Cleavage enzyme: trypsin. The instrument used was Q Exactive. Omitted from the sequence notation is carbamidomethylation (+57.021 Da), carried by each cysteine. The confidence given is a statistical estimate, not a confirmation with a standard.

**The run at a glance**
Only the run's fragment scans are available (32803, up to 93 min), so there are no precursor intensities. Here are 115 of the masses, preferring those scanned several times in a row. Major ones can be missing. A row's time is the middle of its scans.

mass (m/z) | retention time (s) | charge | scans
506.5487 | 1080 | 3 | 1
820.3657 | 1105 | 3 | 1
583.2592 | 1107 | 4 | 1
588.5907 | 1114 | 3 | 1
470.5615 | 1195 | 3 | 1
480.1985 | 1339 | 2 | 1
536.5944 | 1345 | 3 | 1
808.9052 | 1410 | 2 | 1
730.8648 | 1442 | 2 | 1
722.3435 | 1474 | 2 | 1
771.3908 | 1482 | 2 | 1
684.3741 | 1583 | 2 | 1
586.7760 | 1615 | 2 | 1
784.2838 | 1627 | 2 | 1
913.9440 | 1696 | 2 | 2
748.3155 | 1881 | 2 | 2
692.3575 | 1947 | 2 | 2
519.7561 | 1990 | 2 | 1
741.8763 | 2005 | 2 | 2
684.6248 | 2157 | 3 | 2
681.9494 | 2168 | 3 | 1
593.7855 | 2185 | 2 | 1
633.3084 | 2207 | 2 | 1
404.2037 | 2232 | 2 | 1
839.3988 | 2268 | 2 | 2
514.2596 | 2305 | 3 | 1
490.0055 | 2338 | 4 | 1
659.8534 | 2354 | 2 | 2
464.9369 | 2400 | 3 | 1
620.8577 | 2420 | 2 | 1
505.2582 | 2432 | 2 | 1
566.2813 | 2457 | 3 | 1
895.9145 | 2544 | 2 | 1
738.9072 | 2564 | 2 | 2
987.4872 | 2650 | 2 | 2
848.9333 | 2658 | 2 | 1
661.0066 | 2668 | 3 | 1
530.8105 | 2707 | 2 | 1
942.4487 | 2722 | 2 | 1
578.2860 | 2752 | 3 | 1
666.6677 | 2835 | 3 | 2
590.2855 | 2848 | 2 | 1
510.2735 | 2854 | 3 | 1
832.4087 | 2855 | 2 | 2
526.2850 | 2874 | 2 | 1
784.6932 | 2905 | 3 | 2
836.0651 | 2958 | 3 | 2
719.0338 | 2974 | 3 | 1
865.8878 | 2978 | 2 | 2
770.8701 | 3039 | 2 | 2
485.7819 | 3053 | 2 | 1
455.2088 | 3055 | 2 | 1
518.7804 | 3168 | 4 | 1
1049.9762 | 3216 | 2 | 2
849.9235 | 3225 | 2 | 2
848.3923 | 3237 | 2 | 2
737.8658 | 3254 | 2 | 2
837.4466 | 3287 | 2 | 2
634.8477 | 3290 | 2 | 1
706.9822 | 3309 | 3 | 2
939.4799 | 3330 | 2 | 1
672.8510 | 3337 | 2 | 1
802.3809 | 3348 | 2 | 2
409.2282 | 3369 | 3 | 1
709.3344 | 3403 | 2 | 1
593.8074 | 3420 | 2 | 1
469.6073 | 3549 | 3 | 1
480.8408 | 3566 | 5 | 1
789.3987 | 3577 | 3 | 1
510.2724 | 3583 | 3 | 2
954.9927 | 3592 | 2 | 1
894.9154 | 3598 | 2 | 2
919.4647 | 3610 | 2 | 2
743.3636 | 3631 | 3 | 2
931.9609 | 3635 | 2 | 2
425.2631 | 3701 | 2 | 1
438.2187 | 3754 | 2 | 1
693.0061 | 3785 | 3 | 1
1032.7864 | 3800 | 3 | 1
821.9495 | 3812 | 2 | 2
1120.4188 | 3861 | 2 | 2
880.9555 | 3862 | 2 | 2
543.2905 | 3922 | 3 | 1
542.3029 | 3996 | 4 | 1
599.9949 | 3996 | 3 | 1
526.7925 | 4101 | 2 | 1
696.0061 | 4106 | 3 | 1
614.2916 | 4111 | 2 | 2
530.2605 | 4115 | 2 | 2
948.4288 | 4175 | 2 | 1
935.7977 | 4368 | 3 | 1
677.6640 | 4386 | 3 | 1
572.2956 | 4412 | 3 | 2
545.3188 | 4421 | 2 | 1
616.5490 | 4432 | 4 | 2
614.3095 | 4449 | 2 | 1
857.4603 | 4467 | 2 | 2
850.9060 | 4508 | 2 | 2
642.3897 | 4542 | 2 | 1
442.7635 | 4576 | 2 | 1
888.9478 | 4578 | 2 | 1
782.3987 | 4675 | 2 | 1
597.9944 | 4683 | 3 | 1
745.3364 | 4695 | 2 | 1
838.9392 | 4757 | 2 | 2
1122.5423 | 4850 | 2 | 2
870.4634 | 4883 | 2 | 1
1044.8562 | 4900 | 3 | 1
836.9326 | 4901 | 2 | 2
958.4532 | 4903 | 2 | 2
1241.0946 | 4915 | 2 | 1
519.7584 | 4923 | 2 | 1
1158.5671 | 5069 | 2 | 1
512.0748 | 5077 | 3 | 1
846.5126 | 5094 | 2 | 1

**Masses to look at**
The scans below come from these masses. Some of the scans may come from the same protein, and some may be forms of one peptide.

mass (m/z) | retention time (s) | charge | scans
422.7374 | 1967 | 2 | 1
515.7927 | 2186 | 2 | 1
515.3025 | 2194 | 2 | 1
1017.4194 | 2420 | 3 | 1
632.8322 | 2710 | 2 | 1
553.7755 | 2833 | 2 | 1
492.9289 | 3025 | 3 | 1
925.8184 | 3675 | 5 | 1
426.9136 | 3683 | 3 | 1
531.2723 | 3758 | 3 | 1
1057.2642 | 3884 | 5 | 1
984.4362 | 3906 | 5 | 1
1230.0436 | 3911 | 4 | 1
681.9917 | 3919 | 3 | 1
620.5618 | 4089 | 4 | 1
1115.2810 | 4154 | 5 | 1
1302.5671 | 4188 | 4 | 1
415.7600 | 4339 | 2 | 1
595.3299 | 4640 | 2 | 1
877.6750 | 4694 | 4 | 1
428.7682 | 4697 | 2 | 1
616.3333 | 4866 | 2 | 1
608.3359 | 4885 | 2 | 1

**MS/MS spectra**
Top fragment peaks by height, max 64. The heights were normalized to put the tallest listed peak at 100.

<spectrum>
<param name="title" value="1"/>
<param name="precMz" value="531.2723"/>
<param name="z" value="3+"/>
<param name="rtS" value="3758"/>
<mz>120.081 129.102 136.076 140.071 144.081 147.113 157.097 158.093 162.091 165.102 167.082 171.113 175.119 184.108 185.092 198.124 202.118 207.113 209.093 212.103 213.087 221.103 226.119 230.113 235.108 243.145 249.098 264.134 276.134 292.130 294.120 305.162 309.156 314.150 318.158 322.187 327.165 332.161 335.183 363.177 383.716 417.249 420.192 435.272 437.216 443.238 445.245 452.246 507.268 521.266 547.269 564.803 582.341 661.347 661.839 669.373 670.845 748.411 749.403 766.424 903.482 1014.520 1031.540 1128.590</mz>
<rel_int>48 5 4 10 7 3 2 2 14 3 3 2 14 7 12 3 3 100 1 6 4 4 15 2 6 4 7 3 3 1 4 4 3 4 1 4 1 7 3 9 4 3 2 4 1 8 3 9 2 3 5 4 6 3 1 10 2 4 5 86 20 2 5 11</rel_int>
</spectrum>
Ion assignments: 120.08 imm. F, 157.10 internal PS-CO, 158.09 y1-NH3+, 167.08 internal PS-H2O, 175.12 y1+, 185.09 internal PS, 198.12 internal PQ-CO, 202.12 internal QT-CO, 207.11 a2+, 212.10 internal QT-H2O, 226.12 internal PQ, 230.11 internal QT, 235.11 b2+, 276.13 internal FQ, 305.16 y2-NH3+, 309.16 internal QTP-H2O, 314.15 internal PSF-H2O, 322.19 y2+, 327.17 internal QTP, 332.16 internal PSF, 363.18 internal PQH, 383.72 y6++, 435.27 y3+, 443.24 y7-H2O++, 445.25 internal PSFL, 452.25 y7++, 507.27 y8-H2O++, 564.80 y9++, 582.34 y4+, 669.37 y5+, 670.85 y11-NH3++, 748.41 y6-H2O+, 749.40 y6-NH3+, 766.42 y6+, 903.48 y7+, 1014.52 y8-NH3+, 1031.54 y8+, 1128.59 y9+
Top candidate: SFQTPQHPSFLFR - high, 99%

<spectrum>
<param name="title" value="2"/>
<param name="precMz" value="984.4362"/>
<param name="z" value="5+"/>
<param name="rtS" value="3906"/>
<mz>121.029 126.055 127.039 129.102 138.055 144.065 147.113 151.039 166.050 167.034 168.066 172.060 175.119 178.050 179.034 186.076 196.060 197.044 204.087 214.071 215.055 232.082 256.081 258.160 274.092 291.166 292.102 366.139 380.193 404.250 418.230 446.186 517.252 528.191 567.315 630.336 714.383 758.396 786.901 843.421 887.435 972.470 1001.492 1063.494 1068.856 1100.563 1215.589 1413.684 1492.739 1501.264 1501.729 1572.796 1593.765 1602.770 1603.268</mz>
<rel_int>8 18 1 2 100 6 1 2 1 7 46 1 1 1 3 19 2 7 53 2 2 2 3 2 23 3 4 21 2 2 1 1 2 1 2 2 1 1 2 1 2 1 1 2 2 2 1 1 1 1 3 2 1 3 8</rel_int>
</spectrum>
Ion assignments: -
Top candidate: no reliable match

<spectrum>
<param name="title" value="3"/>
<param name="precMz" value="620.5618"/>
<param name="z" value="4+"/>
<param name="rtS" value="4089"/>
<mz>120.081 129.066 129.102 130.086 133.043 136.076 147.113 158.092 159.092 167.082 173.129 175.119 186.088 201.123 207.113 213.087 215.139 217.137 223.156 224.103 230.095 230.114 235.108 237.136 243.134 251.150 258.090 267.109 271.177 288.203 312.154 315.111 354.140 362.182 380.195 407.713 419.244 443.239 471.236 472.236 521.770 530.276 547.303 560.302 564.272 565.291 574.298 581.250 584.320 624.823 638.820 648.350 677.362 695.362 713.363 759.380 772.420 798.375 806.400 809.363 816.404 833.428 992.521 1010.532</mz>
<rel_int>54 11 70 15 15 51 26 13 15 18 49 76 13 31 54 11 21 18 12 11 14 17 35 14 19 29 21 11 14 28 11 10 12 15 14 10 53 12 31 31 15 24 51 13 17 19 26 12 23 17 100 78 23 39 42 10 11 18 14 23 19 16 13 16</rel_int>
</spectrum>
Ion assignments: 120.08 imm. F, 133.04 imm. C(cam), 158.09 y1-NH3+, 173.13 internal LS-CO, 175.12 y1+, 186.09 internal GQ, 201.12 internal LS, 207.11 a2+, 215.14 internal LE-CO, 223.16 internal HL-CO, 230.10 internal PC-CO, 230.11 internal QT, 235.11 b2+, 237.14 internal VH, 243.13 internal LE, 251.15 internal HL, 258.09 internal PC, 267.11 internal HE, 271.18 y2-NH3+, 288.20 y2+, 315.11 internal PCG, 354.14 internal SHE, 380.20 y6-NH3++, 419.24 y3+, 443.24 a4+, 471.24 b4+, 530.28 y4-NH3+, 547.30 y4+, 565.29 b10-H2O++, 574.30 b10++, 584.32 b5+, 638.82 b11++, 648.35 y5+, 677.36 internal PLSHEL, 695.36 b12++, 713.36 b6+, 759.38 y6-NH3+, 816.40 y7-NH3+, 833.43 y7+, 992.52 b9-H2O+, 1010.53 b9+
Top candidate: SFVHLEPLSHELPCGQTQMIR - high, 99%

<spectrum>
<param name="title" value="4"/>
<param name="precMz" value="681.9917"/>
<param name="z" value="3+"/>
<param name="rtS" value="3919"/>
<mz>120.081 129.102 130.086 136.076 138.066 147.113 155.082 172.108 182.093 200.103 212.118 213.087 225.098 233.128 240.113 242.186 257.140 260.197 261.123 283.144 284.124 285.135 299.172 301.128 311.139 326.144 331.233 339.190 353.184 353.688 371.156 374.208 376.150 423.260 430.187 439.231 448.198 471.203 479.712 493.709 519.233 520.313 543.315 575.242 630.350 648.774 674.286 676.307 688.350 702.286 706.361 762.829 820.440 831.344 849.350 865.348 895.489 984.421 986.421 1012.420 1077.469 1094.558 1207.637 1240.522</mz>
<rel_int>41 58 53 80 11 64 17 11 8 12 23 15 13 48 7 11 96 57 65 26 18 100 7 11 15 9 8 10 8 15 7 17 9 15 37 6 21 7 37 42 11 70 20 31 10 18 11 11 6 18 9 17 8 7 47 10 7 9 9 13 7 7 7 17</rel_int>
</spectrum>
Ion assignments: 120.08 imm. F, 129.10 y1-H2O+, 130.09 y1-NH3+, 136.08 imm. Y, 147.11 y1+, 213.09 internal DP, 233.13 internal PY-CO, 242.19 y2-H2O+, 257.14 a2+, 260.20 y2+, 261.12 internal PY, 283.14 internal FY-CO, 285.14 b2+, 301.13 internal HY, 311.14 internal FY, 374.21 internal PYL, 376.15 internal DPY, 423.26 y3+, 430.19 b3-H2O+, 448.20 b3+, 493.71 b8++, 519.23 b4+, 520.31 y4+, 575.24 b9++, 648.77 b10++, 762.83 b12++, 831.34 b7-H2O+, 849.35 b7+, 895.49 y7+
Top candidate: HFYATNDHYFIDPYLK - high, 99%

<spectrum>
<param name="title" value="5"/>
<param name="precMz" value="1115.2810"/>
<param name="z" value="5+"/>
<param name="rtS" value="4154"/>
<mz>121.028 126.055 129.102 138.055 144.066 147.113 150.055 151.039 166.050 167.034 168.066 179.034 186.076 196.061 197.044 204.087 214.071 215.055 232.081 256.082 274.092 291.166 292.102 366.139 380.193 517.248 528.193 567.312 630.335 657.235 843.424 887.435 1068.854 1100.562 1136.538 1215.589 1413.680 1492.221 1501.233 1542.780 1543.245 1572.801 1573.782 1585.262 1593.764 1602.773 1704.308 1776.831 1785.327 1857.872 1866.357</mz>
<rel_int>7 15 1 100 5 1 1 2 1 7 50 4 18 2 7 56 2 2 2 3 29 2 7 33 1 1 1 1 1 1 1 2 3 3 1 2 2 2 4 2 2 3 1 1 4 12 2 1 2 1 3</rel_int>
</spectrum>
Ion assignments: 129.10 y1-H2O+, 138.06 ox HexNAc fragment, 144.07 ox HexNAc fragment, 147.11 y1+, 168.07 ox HexNAc-2H2O, 186.08 ox HexNAc-H2O, 204.09 ox HexNAc, 274.09 ox NeuAc-H2O, 291.17 y3+, 292.10 ox NeuAc, 366.14 ox HexHexNAc, 380.19 b3+, 517.25 b4+, 528.19 ox Hex2HexNAc, 567.31 y5+, 630.34 b5+, 657.24 ox HexHexNAcNeuAc, 843.42 y7+, 887.44 b7+, 1068.85 Y1+++, 1100.56 y9+, 1136.54 Y2+++, 1215.59 y10+, 1501.23 Y0++, 1572.80 y13+, 1602.77 Y1++, 1704.31 Y2++, 1785.33 Y3++, 1866.36 Y4++
Top candidate: ELHHLQEQN[Glycan:HexNAc5Hex6NeuAc2]VSNPFLDKEEFYIGSK with an M+1 precursor - fairly high, 90%

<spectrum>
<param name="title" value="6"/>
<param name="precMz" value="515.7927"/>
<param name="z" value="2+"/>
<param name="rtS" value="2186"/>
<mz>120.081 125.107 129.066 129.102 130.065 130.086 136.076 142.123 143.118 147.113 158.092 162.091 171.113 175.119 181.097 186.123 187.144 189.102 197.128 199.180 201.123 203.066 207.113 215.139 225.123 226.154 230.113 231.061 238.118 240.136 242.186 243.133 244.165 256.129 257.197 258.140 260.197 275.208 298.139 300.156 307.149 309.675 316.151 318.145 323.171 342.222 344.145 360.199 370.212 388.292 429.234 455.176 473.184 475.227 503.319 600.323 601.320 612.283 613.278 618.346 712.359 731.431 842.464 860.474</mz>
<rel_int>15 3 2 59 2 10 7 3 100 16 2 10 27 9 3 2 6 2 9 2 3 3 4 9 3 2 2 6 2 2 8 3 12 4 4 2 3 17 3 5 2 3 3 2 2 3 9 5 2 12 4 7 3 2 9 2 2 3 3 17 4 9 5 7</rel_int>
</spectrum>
Ion assignments: 129.10 y1-H2O+, 130.09 y1-NH3+, 143.12 a2+, 147.11 y1+, 171.11 b2+, 203.07 internal N[Deamidated]D-CO, 215.14 internal IE-CO, 225.12 internal IE-H2O, 231.06 internal N[Deamidated]D, 242.19 internal IK, 243.13 internal IE, 257.20 y2-H2O+, 275.21 y2+, 300.16 b3+, 309.68 y5++, 344.15 internal LN[Deamidated]D, 388.29 y3+, 473.18 internal ELN[Deamidated]D, 503.32 y4+, 601.32 y5-NH3+, 618.35 y5+, 731.43 y6+, 842.46 y7-H2O+, 860.47 y7+
Top candidate: GIELN[Deamidated]DIKK - high, 99%

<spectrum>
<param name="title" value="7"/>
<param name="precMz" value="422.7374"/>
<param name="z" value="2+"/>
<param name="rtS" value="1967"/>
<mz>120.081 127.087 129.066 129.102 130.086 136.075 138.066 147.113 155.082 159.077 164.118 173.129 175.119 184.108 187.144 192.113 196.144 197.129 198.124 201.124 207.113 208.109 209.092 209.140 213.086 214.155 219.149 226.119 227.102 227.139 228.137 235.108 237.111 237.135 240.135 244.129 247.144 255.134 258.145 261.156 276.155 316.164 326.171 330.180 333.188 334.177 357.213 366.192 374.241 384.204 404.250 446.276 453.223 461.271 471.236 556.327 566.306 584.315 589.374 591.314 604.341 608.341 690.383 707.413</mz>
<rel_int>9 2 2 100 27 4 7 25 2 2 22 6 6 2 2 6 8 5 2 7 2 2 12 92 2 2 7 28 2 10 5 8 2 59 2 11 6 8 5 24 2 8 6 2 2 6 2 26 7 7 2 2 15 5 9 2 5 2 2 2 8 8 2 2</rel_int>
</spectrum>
Ion assignments: 120.08 imm. F, 129.10 y1-H2O+, 130.09 y1-NH3+, 147.11 y1+, 173.13 internal SL-CO, 201.12 internal SL, 207.11 internal FS-CO, 209.14 a2+, 219.15 internal VF-CO, 235.11 internal FS, 237.14 b2+, 244.13 y2-NH3+, 247.14 internal VF, 261.16 y2+, 316.16 internal VFS-H2O, 334.18 internal VFS, 357.21 y3-NH3+, 366.19 b3-H2O+, 374.24 y3+, 384.20 b3+, 453.22 b4-H2O+, 461.27 y4+, 471.24 b4+, 556.33 a5+, 566.31 b5-H2O+, 584.32 b5+, 591.31 y5-NH3+, 608.34 y5+, 690.38 y6-NH3+, 707.41 y6+
Top candidate: HVFSLNK - high, 99%

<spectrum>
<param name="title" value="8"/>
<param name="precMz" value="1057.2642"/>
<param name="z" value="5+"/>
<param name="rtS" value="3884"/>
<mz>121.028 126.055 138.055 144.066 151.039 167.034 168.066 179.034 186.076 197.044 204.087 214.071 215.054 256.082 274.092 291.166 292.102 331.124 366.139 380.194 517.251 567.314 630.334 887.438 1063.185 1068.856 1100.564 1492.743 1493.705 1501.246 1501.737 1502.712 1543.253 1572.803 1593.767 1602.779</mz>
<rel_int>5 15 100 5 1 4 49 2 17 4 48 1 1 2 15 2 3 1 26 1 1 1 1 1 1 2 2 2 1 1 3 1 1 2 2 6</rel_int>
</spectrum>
Ion assignments: 138.06 ox HexNAc fragment, 144.07 ox HexNAc fragment, 168.07 ox HexNAc-2H2O, 186.08 ox HexNAc-H2O, 204.09 ox HexNAc, 274.09 ox NeuAc-H2O, 291.17 y3+, 292.10 ox NeuAc, 366.14 ox HexHexNAc, 380.19 b3+, 517.25 b4+, 567.31 y5+, 630.33 b5+, 887.44 b7+, 1068.86 Y1+++, 1100.56 y9+, 1501.25 Y0++, 1501.74 Y0++ isotope, 1572.80 y13+, 1602.78 Y1++
Top candidate: ELHHLQEQN[Glycan:HexNAc5Hex6NeuAc1]VSNPFLDKEEFYIGSK with an M+2 precursor - fairly high, 90%

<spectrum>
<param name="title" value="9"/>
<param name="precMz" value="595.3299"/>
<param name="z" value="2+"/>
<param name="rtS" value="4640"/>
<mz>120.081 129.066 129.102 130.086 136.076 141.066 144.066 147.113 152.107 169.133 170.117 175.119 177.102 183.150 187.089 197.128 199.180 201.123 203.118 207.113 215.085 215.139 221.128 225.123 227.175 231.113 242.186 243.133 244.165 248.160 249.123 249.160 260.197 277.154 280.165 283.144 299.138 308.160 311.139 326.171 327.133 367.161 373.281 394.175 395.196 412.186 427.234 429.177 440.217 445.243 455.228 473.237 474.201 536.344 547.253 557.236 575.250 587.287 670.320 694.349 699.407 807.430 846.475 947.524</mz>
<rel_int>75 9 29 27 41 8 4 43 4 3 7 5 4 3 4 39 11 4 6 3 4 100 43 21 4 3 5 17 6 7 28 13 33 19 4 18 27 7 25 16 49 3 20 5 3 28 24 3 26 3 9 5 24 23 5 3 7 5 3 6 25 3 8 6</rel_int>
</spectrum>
Ion assignments: 120.08 imm. F, 129.10 y1-H2O+, 130.09 y1-NH3+, 136.08 imm. Y, 147.11 y1+, 199.18 internal LI-CO, 215.14 a2+, 221.13 internal TF-CO, 225.12 b2-H2O+, 227.18 internal LI, 231.11 internal TF-H2O, 242.19 y2-H2O+, 243.13 b2+, 249.12 internal TF, 249.16 internal YL-CO, 260.20 y2+, 277.15 internal YL, 283.14 internal FY-CO, 299.14 internal YY-CO, 311.14 internal FY, 326.17 b3-H2O+, 327.13 internal YY, 373.28 y3+, 394.18 internal TFY-H2O, 412.19 internal TFY, 440.22 internal YYL, 473.24 b4-H2O+, 474.20 internal FYY, 536.34 y4+, 575.25 internal TFYY, 587.29 internal FYYL, 699.41 y5+, 846.48 y6+, 947.52 y7+
Top candidate: ELTFYYLIK - high, 99%

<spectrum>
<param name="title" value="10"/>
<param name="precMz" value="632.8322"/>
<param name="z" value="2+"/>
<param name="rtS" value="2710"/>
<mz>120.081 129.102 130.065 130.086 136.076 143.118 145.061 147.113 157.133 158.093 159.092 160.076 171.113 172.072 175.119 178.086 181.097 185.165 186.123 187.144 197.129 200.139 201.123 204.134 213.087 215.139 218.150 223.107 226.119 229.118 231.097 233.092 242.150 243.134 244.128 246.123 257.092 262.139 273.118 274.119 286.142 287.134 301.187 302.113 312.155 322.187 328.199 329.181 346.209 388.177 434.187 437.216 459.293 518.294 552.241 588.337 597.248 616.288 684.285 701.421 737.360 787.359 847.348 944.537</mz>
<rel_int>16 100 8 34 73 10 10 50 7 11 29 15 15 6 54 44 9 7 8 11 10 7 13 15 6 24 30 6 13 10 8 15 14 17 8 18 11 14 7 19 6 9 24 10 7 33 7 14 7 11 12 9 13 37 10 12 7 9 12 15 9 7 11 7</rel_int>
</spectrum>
Ion assignments: 120.08 imm. F, 158.09 y1-NH3+, 175.12 y1+, 215.14 a2+, 243.13 b2+, 322.19 y2+, 437.22 y3+, 552.24 y4+, 737.36 y6+
Top candidate: ELATLGKDDFR - high, 99%
Probably mixed in: SGSWYSYGDDK [z=2] - 145.06 b2+, 147.11 y1+, 262.14 y2+, 434.19 y4+, 597.25 y5+, 684.29 y6+, 847.35 y7+

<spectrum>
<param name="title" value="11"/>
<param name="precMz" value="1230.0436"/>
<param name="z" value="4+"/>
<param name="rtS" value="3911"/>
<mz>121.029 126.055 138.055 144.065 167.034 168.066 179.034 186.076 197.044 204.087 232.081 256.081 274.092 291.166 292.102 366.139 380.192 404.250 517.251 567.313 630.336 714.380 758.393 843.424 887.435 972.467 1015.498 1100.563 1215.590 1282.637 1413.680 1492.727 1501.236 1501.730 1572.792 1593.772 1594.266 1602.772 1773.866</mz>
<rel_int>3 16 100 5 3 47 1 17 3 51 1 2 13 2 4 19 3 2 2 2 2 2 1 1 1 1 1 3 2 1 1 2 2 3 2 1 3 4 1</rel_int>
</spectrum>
Ion assignments: 138.06 ox HexNAc fragment, 144.07 ox HexNAc fragment, 168.07 ox HexNAc-2H2O, 186.08 ox HexNAc-H2O, 204.09 ox HexNAc, 274.09 ox NeuAc-H2O, 291.17 y3+, 292.10 ox NeuAc, 366.14 ox HexHexNAc, 380.19 b3+, 404.25 y4+, 517.25 b4+, 567.31 y5+, 630.34 b5+, 714.38 y6+, 758.39 b6+, 843.42 y7+, 887.44 b7+, 972.47 y8+, 1015.50 b8+, 1100.56 y9+, 1215.59 y10+, 1501.24 Y0++, 1501.73 Y0++ isotope, 1572.79 y13+, 1602.77 Y1++, 1773.87 y15+
Top candidate: ELHHLQEQN[Glycan:HexNAc4Hex5NeuAc1]VSNPFLDKEEFYIGSK with an M+2 precursor - fairly high, 90%

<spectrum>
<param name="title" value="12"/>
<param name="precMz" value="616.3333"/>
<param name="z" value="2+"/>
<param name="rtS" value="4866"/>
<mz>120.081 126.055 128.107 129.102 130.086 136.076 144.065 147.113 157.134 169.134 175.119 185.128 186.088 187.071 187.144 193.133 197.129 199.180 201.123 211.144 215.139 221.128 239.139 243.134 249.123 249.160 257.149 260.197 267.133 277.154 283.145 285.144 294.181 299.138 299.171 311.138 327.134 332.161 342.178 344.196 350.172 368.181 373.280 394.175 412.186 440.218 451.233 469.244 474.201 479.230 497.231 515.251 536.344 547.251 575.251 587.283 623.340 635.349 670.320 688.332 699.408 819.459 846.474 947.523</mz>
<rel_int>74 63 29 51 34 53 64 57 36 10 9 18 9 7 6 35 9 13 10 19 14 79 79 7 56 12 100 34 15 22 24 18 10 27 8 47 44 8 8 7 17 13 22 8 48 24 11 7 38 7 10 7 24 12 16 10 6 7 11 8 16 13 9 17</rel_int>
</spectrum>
Against scan 9, the neutral mass is about 42.01 Da heavier. Recurring here: scan 9's y1+, y2+, y3+, y4+, y5+, y6+ and y7+. Moved by the same mass: that scan's b2+ to 285.14.
Ion assignments: 120.08 imm. F, 129.10 y1-H2O+, 130.09 y1-NH3+, 136.08 imm. Y, 144.07 a1+, 147.11 y1+, 257.15 a2+, 260.20 y2+, 267.13 b2-H2O+, 285.14 b2+, 368.18 b3-H2O+, 373.28 y3+, 394.18 internal TFY-H2O, 412.19 internal TFY, 440.22 internal YYL, 474.20 internal FYY, 515.25 b4-H2O+, 536.34 y4+, 575.25 internal TFYY, 587.28 internal FYYL, 699.41 y5+, 846.47 y6+, 947.52 y7+
Top candidate: [Acetyl]-ELTFYYLIK - medium, 75%

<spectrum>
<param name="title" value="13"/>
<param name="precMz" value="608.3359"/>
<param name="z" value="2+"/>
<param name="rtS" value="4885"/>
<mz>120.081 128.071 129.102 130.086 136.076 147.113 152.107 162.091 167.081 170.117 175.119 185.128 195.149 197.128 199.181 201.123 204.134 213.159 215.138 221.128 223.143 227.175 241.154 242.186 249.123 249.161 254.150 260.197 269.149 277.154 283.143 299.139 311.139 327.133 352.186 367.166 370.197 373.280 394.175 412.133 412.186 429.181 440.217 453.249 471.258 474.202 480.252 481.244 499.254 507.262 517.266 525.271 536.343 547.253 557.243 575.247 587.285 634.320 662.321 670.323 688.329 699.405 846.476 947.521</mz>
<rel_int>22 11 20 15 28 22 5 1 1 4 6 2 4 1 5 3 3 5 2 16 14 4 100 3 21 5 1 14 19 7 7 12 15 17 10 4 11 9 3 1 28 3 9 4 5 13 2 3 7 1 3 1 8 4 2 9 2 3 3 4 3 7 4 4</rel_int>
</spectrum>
Against scan 9, the neutral mass is about 26.01 Da heavier. The peaks in common include that scan's y1+, y2+, y3+, y4+, y5+, y6+ and y7+. Shifted by that mass: scan 9's b2+ to 269.15.
Ion assignments: 120.08 imm. F, 128.07 a1+, 129.10 y1-H2O+, 130.09 y1-NH3+, 136.08 imm. Y, 147.11 y1+, 197.13 internal LT-H2O, 199.18 internal LI-CO, 215.14 internal LT, 221.13 internal TF-CO, 227.18 internal LI, 241.15 a2+, 242.19 y2-H2O+, 249.12 internal TF, 249.16 internal YL-CO, 260.20 y2+, 269.15 b2+, 277.15 internal YL, 283.14 internal FY-CO, 299.14 internal YY-CO, 311.14 internal FY, 327.13 internal YY, 352.19 b3-H2O+, 370.20 b3+, 373.28 y3+, 394.18 internal TFY-H2O, 412.19 internal TFY, 440.22 internal YYL, 474.20 internal FYY, 499.25 b4-H2O+, 517.27 b4+, 525.27 internal LTFY, 536.34 y4+, 575.25 internal TFYY, 587.29 internal FYYL, 662.32 b5-H2O+, 699.41 y5+, 846.48 y6+, 947.52 y7+
Top candidate: [Delta:H(2)C(2)]-ELTFYYLIK - fairly high, 85%

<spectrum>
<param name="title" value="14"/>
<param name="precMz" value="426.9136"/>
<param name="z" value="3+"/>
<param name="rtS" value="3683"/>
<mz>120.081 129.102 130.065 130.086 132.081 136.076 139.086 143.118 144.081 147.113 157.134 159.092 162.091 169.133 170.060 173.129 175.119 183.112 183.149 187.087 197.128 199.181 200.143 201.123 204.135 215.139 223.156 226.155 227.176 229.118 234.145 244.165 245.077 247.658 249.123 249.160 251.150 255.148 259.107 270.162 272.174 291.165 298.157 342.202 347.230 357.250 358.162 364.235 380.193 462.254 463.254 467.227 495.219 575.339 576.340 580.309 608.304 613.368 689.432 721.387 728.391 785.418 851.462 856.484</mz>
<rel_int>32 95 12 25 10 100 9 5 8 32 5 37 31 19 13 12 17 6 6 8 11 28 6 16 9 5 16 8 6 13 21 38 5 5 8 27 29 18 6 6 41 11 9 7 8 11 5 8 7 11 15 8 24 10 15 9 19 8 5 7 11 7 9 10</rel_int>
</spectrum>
Ion assignments: 129.10 y1-H2O+, 130.09 y1-NH3+, 147.11 y1+, 159.09 imm. W, 226.16 y2-H2O+, 244.17 y2+, 247.66 y4++, 298.16 b2-NH3+, 357.25 y3+, 785.42 b6+, 851.46 y7+
Top candidate: KWIDELHLPK - high, 99%

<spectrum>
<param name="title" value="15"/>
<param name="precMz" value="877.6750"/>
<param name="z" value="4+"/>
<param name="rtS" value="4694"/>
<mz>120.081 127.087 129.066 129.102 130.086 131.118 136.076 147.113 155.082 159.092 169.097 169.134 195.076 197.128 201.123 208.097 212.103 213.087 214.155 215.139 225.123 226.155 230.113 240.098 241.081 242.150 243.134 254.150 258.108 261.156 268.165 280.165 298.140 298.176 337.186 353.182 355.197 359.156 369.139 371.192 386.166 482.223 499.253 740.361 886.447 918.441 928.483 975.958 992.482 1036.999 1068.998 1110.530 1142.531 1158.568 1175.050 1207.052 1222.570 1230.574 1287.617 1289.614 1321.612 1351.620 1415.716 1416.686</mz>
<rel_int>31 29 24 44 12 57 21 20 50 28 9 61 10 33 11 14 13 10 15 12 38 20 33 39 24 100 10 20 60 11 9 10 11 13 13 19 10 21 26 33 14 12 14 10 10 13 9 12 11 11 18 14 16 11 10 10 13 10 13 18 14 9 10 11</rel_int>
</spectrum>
Ion assignments: 120.08 imm. F, 129.10 y1-H2O+, 130.09 y1-NH3+, 147.11 y1+, 159.09 imm. W, 214.16 a2+, 225.12 b2-NH3+, 242.15 b2+, 254.15 internal GPV, 261.16 y2+, 268.17 internal LGP, 280.17 internal PVT-H2O, 298.18 internal PVT, 353.18 b3-H2O+, 355.20 internal GPVT, 359.16 internal TQE, 371.19 b3+, 386.17 internal QEQ, 482.22 b4-NH3+, 499.25 b4+, 740.36 y12++, 886.45 y15-CH4SO++, 918.44 y15++, 928.48 y8-CH4SO+, 975.96 y16++, 992.48 y8+, 1037.00 y17-CH4SO++, 1069.00 y17++, 1110.53 y18-CH4SO++, 1142.53 y18++, 1158.57 y10-CH4SO+, 1175.05 y19-CH4SO++, 1207.05 y19++, 1222.57 y10+, 1287.62 y11-CH4SO+, 1289.61 y21-CH4SO++, 1321.61 y21++, 1351.62 y11+, 1415.72 y12-CH4SO+
Top candidate: LQEQLGPVTQEFWDNLEKETEGLREEM[Oxidation]NK with an M+1 precursor - high, 99%

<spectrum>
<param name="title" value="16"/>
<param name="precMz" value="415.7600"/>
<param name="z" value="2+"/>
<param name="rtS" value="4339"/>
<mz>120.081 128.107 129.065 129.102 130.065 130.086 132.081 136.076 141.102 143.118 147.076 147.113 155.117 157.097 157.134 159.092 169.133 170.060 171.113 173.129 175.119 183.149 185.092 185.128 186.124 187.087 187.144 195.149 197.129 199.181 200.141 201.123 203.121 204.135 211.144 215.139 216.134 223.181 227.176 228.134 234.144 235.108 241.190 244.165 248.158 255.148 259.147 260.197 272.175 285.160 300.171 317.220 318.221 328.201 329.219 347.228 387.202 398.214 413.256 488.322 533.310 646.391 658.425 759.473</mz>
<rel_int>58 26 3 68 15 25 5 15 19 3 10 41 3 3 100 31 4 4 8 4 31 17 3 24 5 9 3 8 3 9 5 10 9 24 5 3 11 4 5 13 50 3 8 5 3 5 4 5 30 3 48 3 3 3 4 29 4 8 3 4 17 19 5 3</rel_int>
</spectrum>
Ion assignments: 129.10 y1-H2O+, 130.09 y1-NH3+, 147.11 y1+, 157.13 a2+, 159.09 imm. W, 185.13 b2+, 216.13 y2-H2O+, 234.14 y2+, 329.22 y3-H2O+, 347.23 y3+, 387.20 internal WLS, 413.26 internal LLW, 533.31 y4+, 646.39 y5+, 759.47 y6+
Top candidate: ALLWLSK - high, 99%

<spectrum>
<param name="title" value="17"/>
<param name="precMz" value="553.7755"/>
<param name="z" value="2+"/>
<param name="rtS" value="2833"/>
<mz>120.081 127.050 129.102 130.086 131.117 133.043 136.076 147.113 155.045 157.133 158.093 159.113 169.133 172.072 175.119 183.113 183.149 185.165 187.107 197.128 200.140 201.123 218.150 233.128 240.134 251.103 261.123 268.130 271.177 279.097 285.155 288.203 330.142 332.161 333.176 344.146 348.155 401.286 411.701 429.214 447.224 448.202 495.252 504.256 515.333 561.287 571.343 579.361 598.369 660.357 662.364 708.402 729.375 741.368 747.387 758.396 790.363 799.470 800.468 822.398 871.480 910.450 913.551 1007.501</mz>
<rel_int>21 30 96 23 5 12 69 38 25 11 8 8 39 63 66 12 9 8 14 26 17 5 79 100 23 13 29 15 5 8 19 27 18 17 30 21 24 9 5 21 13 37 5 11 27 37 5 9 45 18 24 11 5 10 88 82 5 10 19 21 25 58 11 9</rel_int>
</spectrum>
Ion assignments: 133.04 imm. C(cam), 155.05 b2-NH3+, 158.09 y1-NH3+, 172.07 b2+, 175.12 y1+, 268.13 b3-NH3+, 271.18 y2-NH3+, 285.16 b3+, 288.20 y2+, 401.29 y3+, 411.70 y6++, 515.33 y4+, 598.37 y5-CH4SO+, 662.36 y5+, 758.40 y6-CH4SO+, 822.40 y6+, 871.48 y7-CH4SO+
Top candidate: GNLCM[Oxidation]NILR - high, 99%

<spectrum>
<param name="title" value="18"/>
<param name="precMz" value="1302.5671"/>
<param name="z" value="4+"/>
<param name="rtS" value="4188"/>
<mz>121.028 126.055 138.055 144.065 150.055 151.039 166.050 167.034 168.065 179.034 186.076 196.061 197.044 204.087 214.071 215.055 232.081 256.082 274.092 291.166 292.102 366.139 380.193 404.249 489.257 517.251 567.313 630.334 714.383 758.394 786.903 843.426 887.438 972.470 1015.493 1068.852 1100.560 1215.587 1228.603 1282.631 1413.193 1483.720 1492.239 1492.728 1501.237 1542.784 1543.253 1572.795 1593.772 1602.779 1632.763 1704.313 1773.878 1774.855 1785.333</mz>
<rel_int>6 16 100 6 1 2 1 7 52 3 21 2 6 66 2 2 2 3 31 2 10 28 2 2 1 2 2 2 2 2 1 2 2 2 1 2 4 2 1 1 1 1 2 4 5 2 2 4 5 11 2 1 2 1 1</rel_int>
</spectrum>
Ion assignments: 138.06 ox HexNAc fragment, 144.07 ox HexNAc fragment, 168.07 ox HexNAc-2H2O, 186.08 ox HexNAc-H2O, 204.09 ox HexNAc, 274.09 ox NeuAc-H2O, 291.17 y3+, 292.10 ox NeuAc, 366.14 ox HexHexNAc, 380.19 b3+, 404.25 y4+, 489.26 a4+, 517.25 b4+, 567.31 y5+, 630.33 b5+, 714.38 y6+, 758.39 b6+, 786.90 y13++, 843.43 y7+, 887.44 b7+, 972.47 y8+, 1015.49 b8+, 1068.85 Y1+++, 1100.56 y9+, 1215.59 y10+, 1228.60 b10+, 1501.24 Y0++, 1572.80 y13+, 1602.78 Y1++, 1704.31 Y2++, 1773.88 y15+, 1785.33 Y3++
Top candidate: ELHHLQEQN[Glycan:HexNAc4Hex5NeuAc2]VSNPFLDKEEFYIGSK with an M+1 precursor - fairly high, 90%

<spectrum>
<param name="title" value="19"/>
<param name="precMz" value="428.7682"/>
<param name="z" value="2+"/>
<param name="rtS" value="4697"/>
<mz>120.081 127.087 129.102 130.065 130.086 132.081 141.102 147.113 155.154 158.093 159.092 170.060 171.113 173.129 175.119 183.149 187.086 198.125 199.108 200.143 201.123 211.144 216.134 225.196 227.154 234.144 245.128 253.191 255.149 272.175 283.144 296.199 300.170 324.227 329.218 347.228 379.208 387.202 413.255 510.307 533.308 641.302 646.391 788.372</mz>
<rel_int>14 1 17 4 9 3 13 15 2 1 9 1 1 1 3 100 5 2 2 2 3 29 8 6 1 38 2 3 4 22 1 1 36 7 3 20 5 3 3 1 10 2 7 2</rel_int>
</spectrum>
Against scan 16, this peptide measures about 26.02 Da heavier. Shared peaks include that scan's y1+, y2+, y3+, y4+ and y5+. Shifted by that mass: scan 16's b2+ to 211.14.
Ion assignments: 129.10 y1-H2O+, 130.09 y1-NH3+, 147.11 y1+, 159.09 imm. W, 173.13 internal LS-CO, 183.15 a2+, 201.12 internal LS, 211.14 b2+, 216.13 y2-H2O+, 234.14 y2+, 272.18 internal LW-CO, 300.17 internal LW, 324.23 b3+, 329.22 y3-H2O+, 347.23 y3+, 387.20 internal WLS, 413.26 internal LLW, 510.31 b4+, 533.31 y4+, 646.39 y5+
Top candidate: [Delta:H(2)C(2)]-ALLWLSK - fairly high, 90%

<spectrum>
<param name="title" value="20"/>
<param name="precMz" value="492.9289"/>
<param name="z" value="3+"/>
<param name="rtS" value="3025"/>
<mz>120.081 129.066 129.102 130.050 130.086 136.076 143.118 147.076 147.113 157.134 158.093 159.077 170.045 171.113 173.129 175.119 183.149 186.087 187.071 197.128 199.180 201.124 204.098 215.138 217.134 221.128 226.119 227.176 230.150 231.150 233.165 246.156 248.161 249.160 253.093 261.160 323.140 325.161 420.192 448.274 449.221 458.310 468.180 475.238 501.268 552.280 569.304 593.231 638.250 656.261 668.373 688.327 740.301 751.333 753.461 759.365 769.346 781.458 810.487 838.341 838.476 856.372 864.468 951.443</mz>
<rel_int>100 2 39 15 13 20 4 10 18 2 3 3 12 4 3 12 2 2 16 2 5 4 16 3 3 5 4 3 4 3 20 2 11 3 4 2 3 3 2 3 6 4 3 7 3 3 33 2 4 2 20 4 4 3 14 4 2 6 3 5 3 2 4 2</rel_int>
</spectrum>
Ion assignments: 120.08 imm. F, 129.10 y1-H2O+, 130.09 y1-NH3+, 147.11 y1+, 230.15 y2-H2O+, 233.17 a2+, 248.16 y2+, 261.16 b2+, 448.27 y4+, 501.27 y9++, 864.47 y8+
Top candidate: FLGGTHDSTISLTK - fairly high, 90%

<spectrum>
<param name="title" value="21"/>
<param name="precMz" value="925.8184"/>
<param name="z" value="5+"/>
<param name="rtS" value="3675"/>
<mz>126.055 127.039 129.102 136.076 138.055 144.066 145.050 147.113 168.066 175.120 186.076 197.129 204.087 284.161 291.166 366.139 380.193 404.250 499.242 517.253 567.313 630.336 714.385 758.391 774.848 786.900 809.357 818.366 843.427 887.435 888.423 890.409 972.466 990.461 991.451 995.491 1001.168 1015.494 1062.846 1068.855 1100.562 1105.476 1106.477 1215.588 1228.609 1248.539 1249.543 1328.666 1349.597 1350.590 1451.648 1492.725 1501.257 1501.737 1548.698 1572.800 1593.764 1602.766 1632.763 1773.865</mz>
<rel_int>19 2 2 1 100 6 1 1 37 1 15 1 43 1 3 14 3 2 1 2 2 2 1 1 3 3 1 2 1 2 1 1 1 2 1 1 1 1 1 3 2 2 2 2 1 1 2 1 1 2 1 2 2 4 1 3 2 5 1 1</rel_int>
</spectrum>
Ion assignments: 129.10 y1-H2O+, 136.08 imm. Y, 138.06 ox HexNAc fragment, 144.07 ox HexNAc fragment, 147.11 y1+, 168.07 ox HexNAc-2H2O, 186.08 ox HexNAc-H2O, 204.09 ox HexNAc, 284.16 y5++, 291.17 y3+, 366.14 ox HexHexNAc, 380.19 b3+, 404.25 y4+, 499.24 b4-H2O+, 517.25 b4+, 567.31 y5+, 630.34 b5+, 714.39 y6+, 758.39 b6+, 786.90 y13++, 843.43 y7+, 887.44 b7+, 972.47 y8+, 1001.17 Y0+++, 1015.49 b8+, 1068.86 Y1+++, 1100.56 y9+, 1215.59 y10+, 1228.61 b10+, 1328.67 y11+, 1572.80 y13+, 1602.77 Y1++, 1773.87 y15+
Top candidate: ELHHLQEQN[Glycan:HexNAc4Hex5]VSNPFLDKEEFYIGSK with an M+1 precursor - fairly high, 90%

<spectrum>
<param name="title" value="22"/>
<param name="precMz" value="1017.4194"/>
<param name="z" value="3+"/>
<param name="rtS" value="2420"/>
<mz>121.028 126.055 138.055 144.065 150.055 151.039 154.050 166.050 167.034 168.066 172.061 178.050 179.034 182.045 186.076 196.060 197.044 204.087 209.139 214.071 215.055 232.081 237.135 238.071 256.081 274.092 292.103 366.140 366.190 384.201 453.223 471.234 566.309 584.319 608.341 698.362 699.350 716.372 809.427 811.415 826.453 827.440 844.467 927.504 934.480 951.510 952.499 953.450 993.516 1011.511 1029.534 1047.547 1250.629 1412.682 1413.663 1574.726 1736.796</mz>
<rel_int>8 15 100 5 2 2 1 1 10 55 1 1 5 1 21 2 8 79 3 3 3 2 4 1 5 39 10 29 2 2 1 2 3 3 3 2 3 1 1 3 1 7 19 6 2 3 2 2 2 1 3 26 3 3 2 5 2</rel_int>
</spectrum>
Ion assignments: 138.06 ox HexNAc fragment, 144.07 ox HexNAc fragment, 168.07 ox HexNAc-2H2O, 186.08 ox HexNAc-H2O, 204.09 ox HexNAc, 209.14 a2+, 237.14 b2+, 274.09 ox NeuAc-H2O, 292.10 ox NeuAc, 366.14 ox HexHexNAc, 366.19 b3-H2O+, 384.20 b3+, 453.22 b4-H2O+, 471.23 b4+, 566.31 b5-H2O+, 584.32 b5+, 608.34 y5+, 698.36 b6+, 844.47 Y0+, 1047.55 Y1+, 1250.63 Y2+, 1412.68 Y3+, 1574.73 Y4+, 1736.80 Y5+
Top candidate: HVFSLN[Glycan:HexNAc4Hex5NeuAc2]K with an M+1 precursor - fairly high, 90%

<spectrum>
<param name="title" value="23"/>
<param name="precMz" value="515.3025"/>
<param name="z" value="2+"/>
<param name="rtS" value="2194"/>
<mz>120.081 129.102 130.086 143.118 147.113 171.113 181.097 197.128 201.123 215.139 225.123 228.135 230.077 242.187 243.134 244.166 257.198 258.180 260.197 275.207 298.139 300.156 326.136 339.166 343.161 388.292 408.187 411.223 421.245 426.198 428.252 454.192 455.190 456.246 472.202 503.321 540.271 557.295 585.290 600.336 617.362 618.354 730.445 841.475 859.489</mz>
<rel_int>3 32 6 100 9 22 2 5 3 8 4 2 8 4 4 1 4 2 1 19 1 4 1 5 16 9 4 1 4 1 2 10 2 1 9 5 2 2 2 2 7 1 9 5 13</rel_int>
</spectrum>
Against scan 6, this peptide measures about 0.98 Da lighter. The peaks in common include scan 6's b2+, b3+, y1+, y2+, y3+ and y4+. Shifted by that mass: that scan's y5+ to 617.36, y6+ to 730.45, y7+ to 859.49.
Ion assignments: 129.10 y1-H2O+, 130.09 y1-NH3+, 143.12 a2+, 147.11 y1+, 171.11 b2+, 215.14 internal IE-CO, 225.12 internal IE-H2O, 228.14 internal LN, 230.08 internal ND, 242.19 internal IK, 243.13 internal IE, 257.20 y2-H2O+, 258.18 y2-NH3+, 275.21 y2+, 300.16 b3+, 343.16 internal LND, 388.29 y3+, 421.25 y7-H2O++, 456.25 internal LNDI, 472.20 internal ELND, 503.32 y4+, 600.34 y5-NH3+, 617.36 y5+, 730.45 y6+, 841.48 y7-H2O+, 859.49 y7+
Top candidate: GIELNDIKK - high, 99%

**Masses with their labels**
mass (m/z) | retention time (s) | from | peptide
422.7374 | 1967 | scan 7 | HVFSLNK
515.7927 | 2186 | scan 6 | GIELN[Deamidated]DIKK
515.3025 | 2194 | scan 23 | GIELNDIKK
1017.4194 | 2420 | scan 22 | HVFSLN[Glycan:HexNAc4Hex5NeuAc2]K with an M+1 precursor
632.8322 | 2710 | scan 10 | ELATLGKDDFR
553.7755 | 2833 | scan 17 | GNLCM[Oxidation]NILR
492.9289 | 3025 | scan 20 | FLGGTHDSTISLTK
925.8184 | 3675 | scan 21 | ELHHLQEQN[Glycan:HexNAc4Hex5]VSNPFLDKEEFYIGSK with an M+1 precursor
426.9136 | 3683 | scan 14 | KWIDELHLPK
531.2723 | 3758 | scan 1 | SFQTPQHPSFLFR
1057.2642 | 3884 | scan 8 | ELHHLQEQN[Glycan:HexNAc5Hex6NeuAc1]VSNPFLDKEEFYIGSK with an M+2 precursor
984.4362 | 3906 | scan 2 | unknown
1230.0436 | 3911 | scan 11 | ELHHLQEQN[Glycan:HexNAc4Hex5NeuAc1]VSNPFLDKEEFYIGSK with an M+2 precursor
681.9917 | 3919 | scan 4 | HFYATNDHYFIDPYLK
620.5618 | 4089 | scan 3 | SFVHLEPLSHELPCGQTQMIR
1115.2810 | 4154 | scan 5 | ELHHLQEQN[Glycan:HexNAc5Hex6NeuAc2]VSNPFLDKEEFYIGSK with an M+1 precursor
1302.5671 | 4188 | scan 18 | ELHHLQEQN[Glycan:HexNAc4Hex5NeuAc2]VSNPFLDKEEFYIGSK with an M+1 precursor
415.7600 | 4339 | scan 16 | ALLWLSK
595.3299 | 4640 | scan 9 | ELTFYYLIK
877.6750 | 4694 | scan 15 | LQEQLGPVTQEFWDNLEKETEGLREEM[Oxidation]NK with an M+1 precursor
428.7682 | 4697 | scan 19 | [Delta:H(2)C(2)]-ALLWLSK
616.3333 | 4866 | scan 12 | [Acetyl]-ELTFYYLIK (uncertain)
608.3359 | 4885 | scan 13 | [Delta:H(2)C(2)]-ELTFYYLIK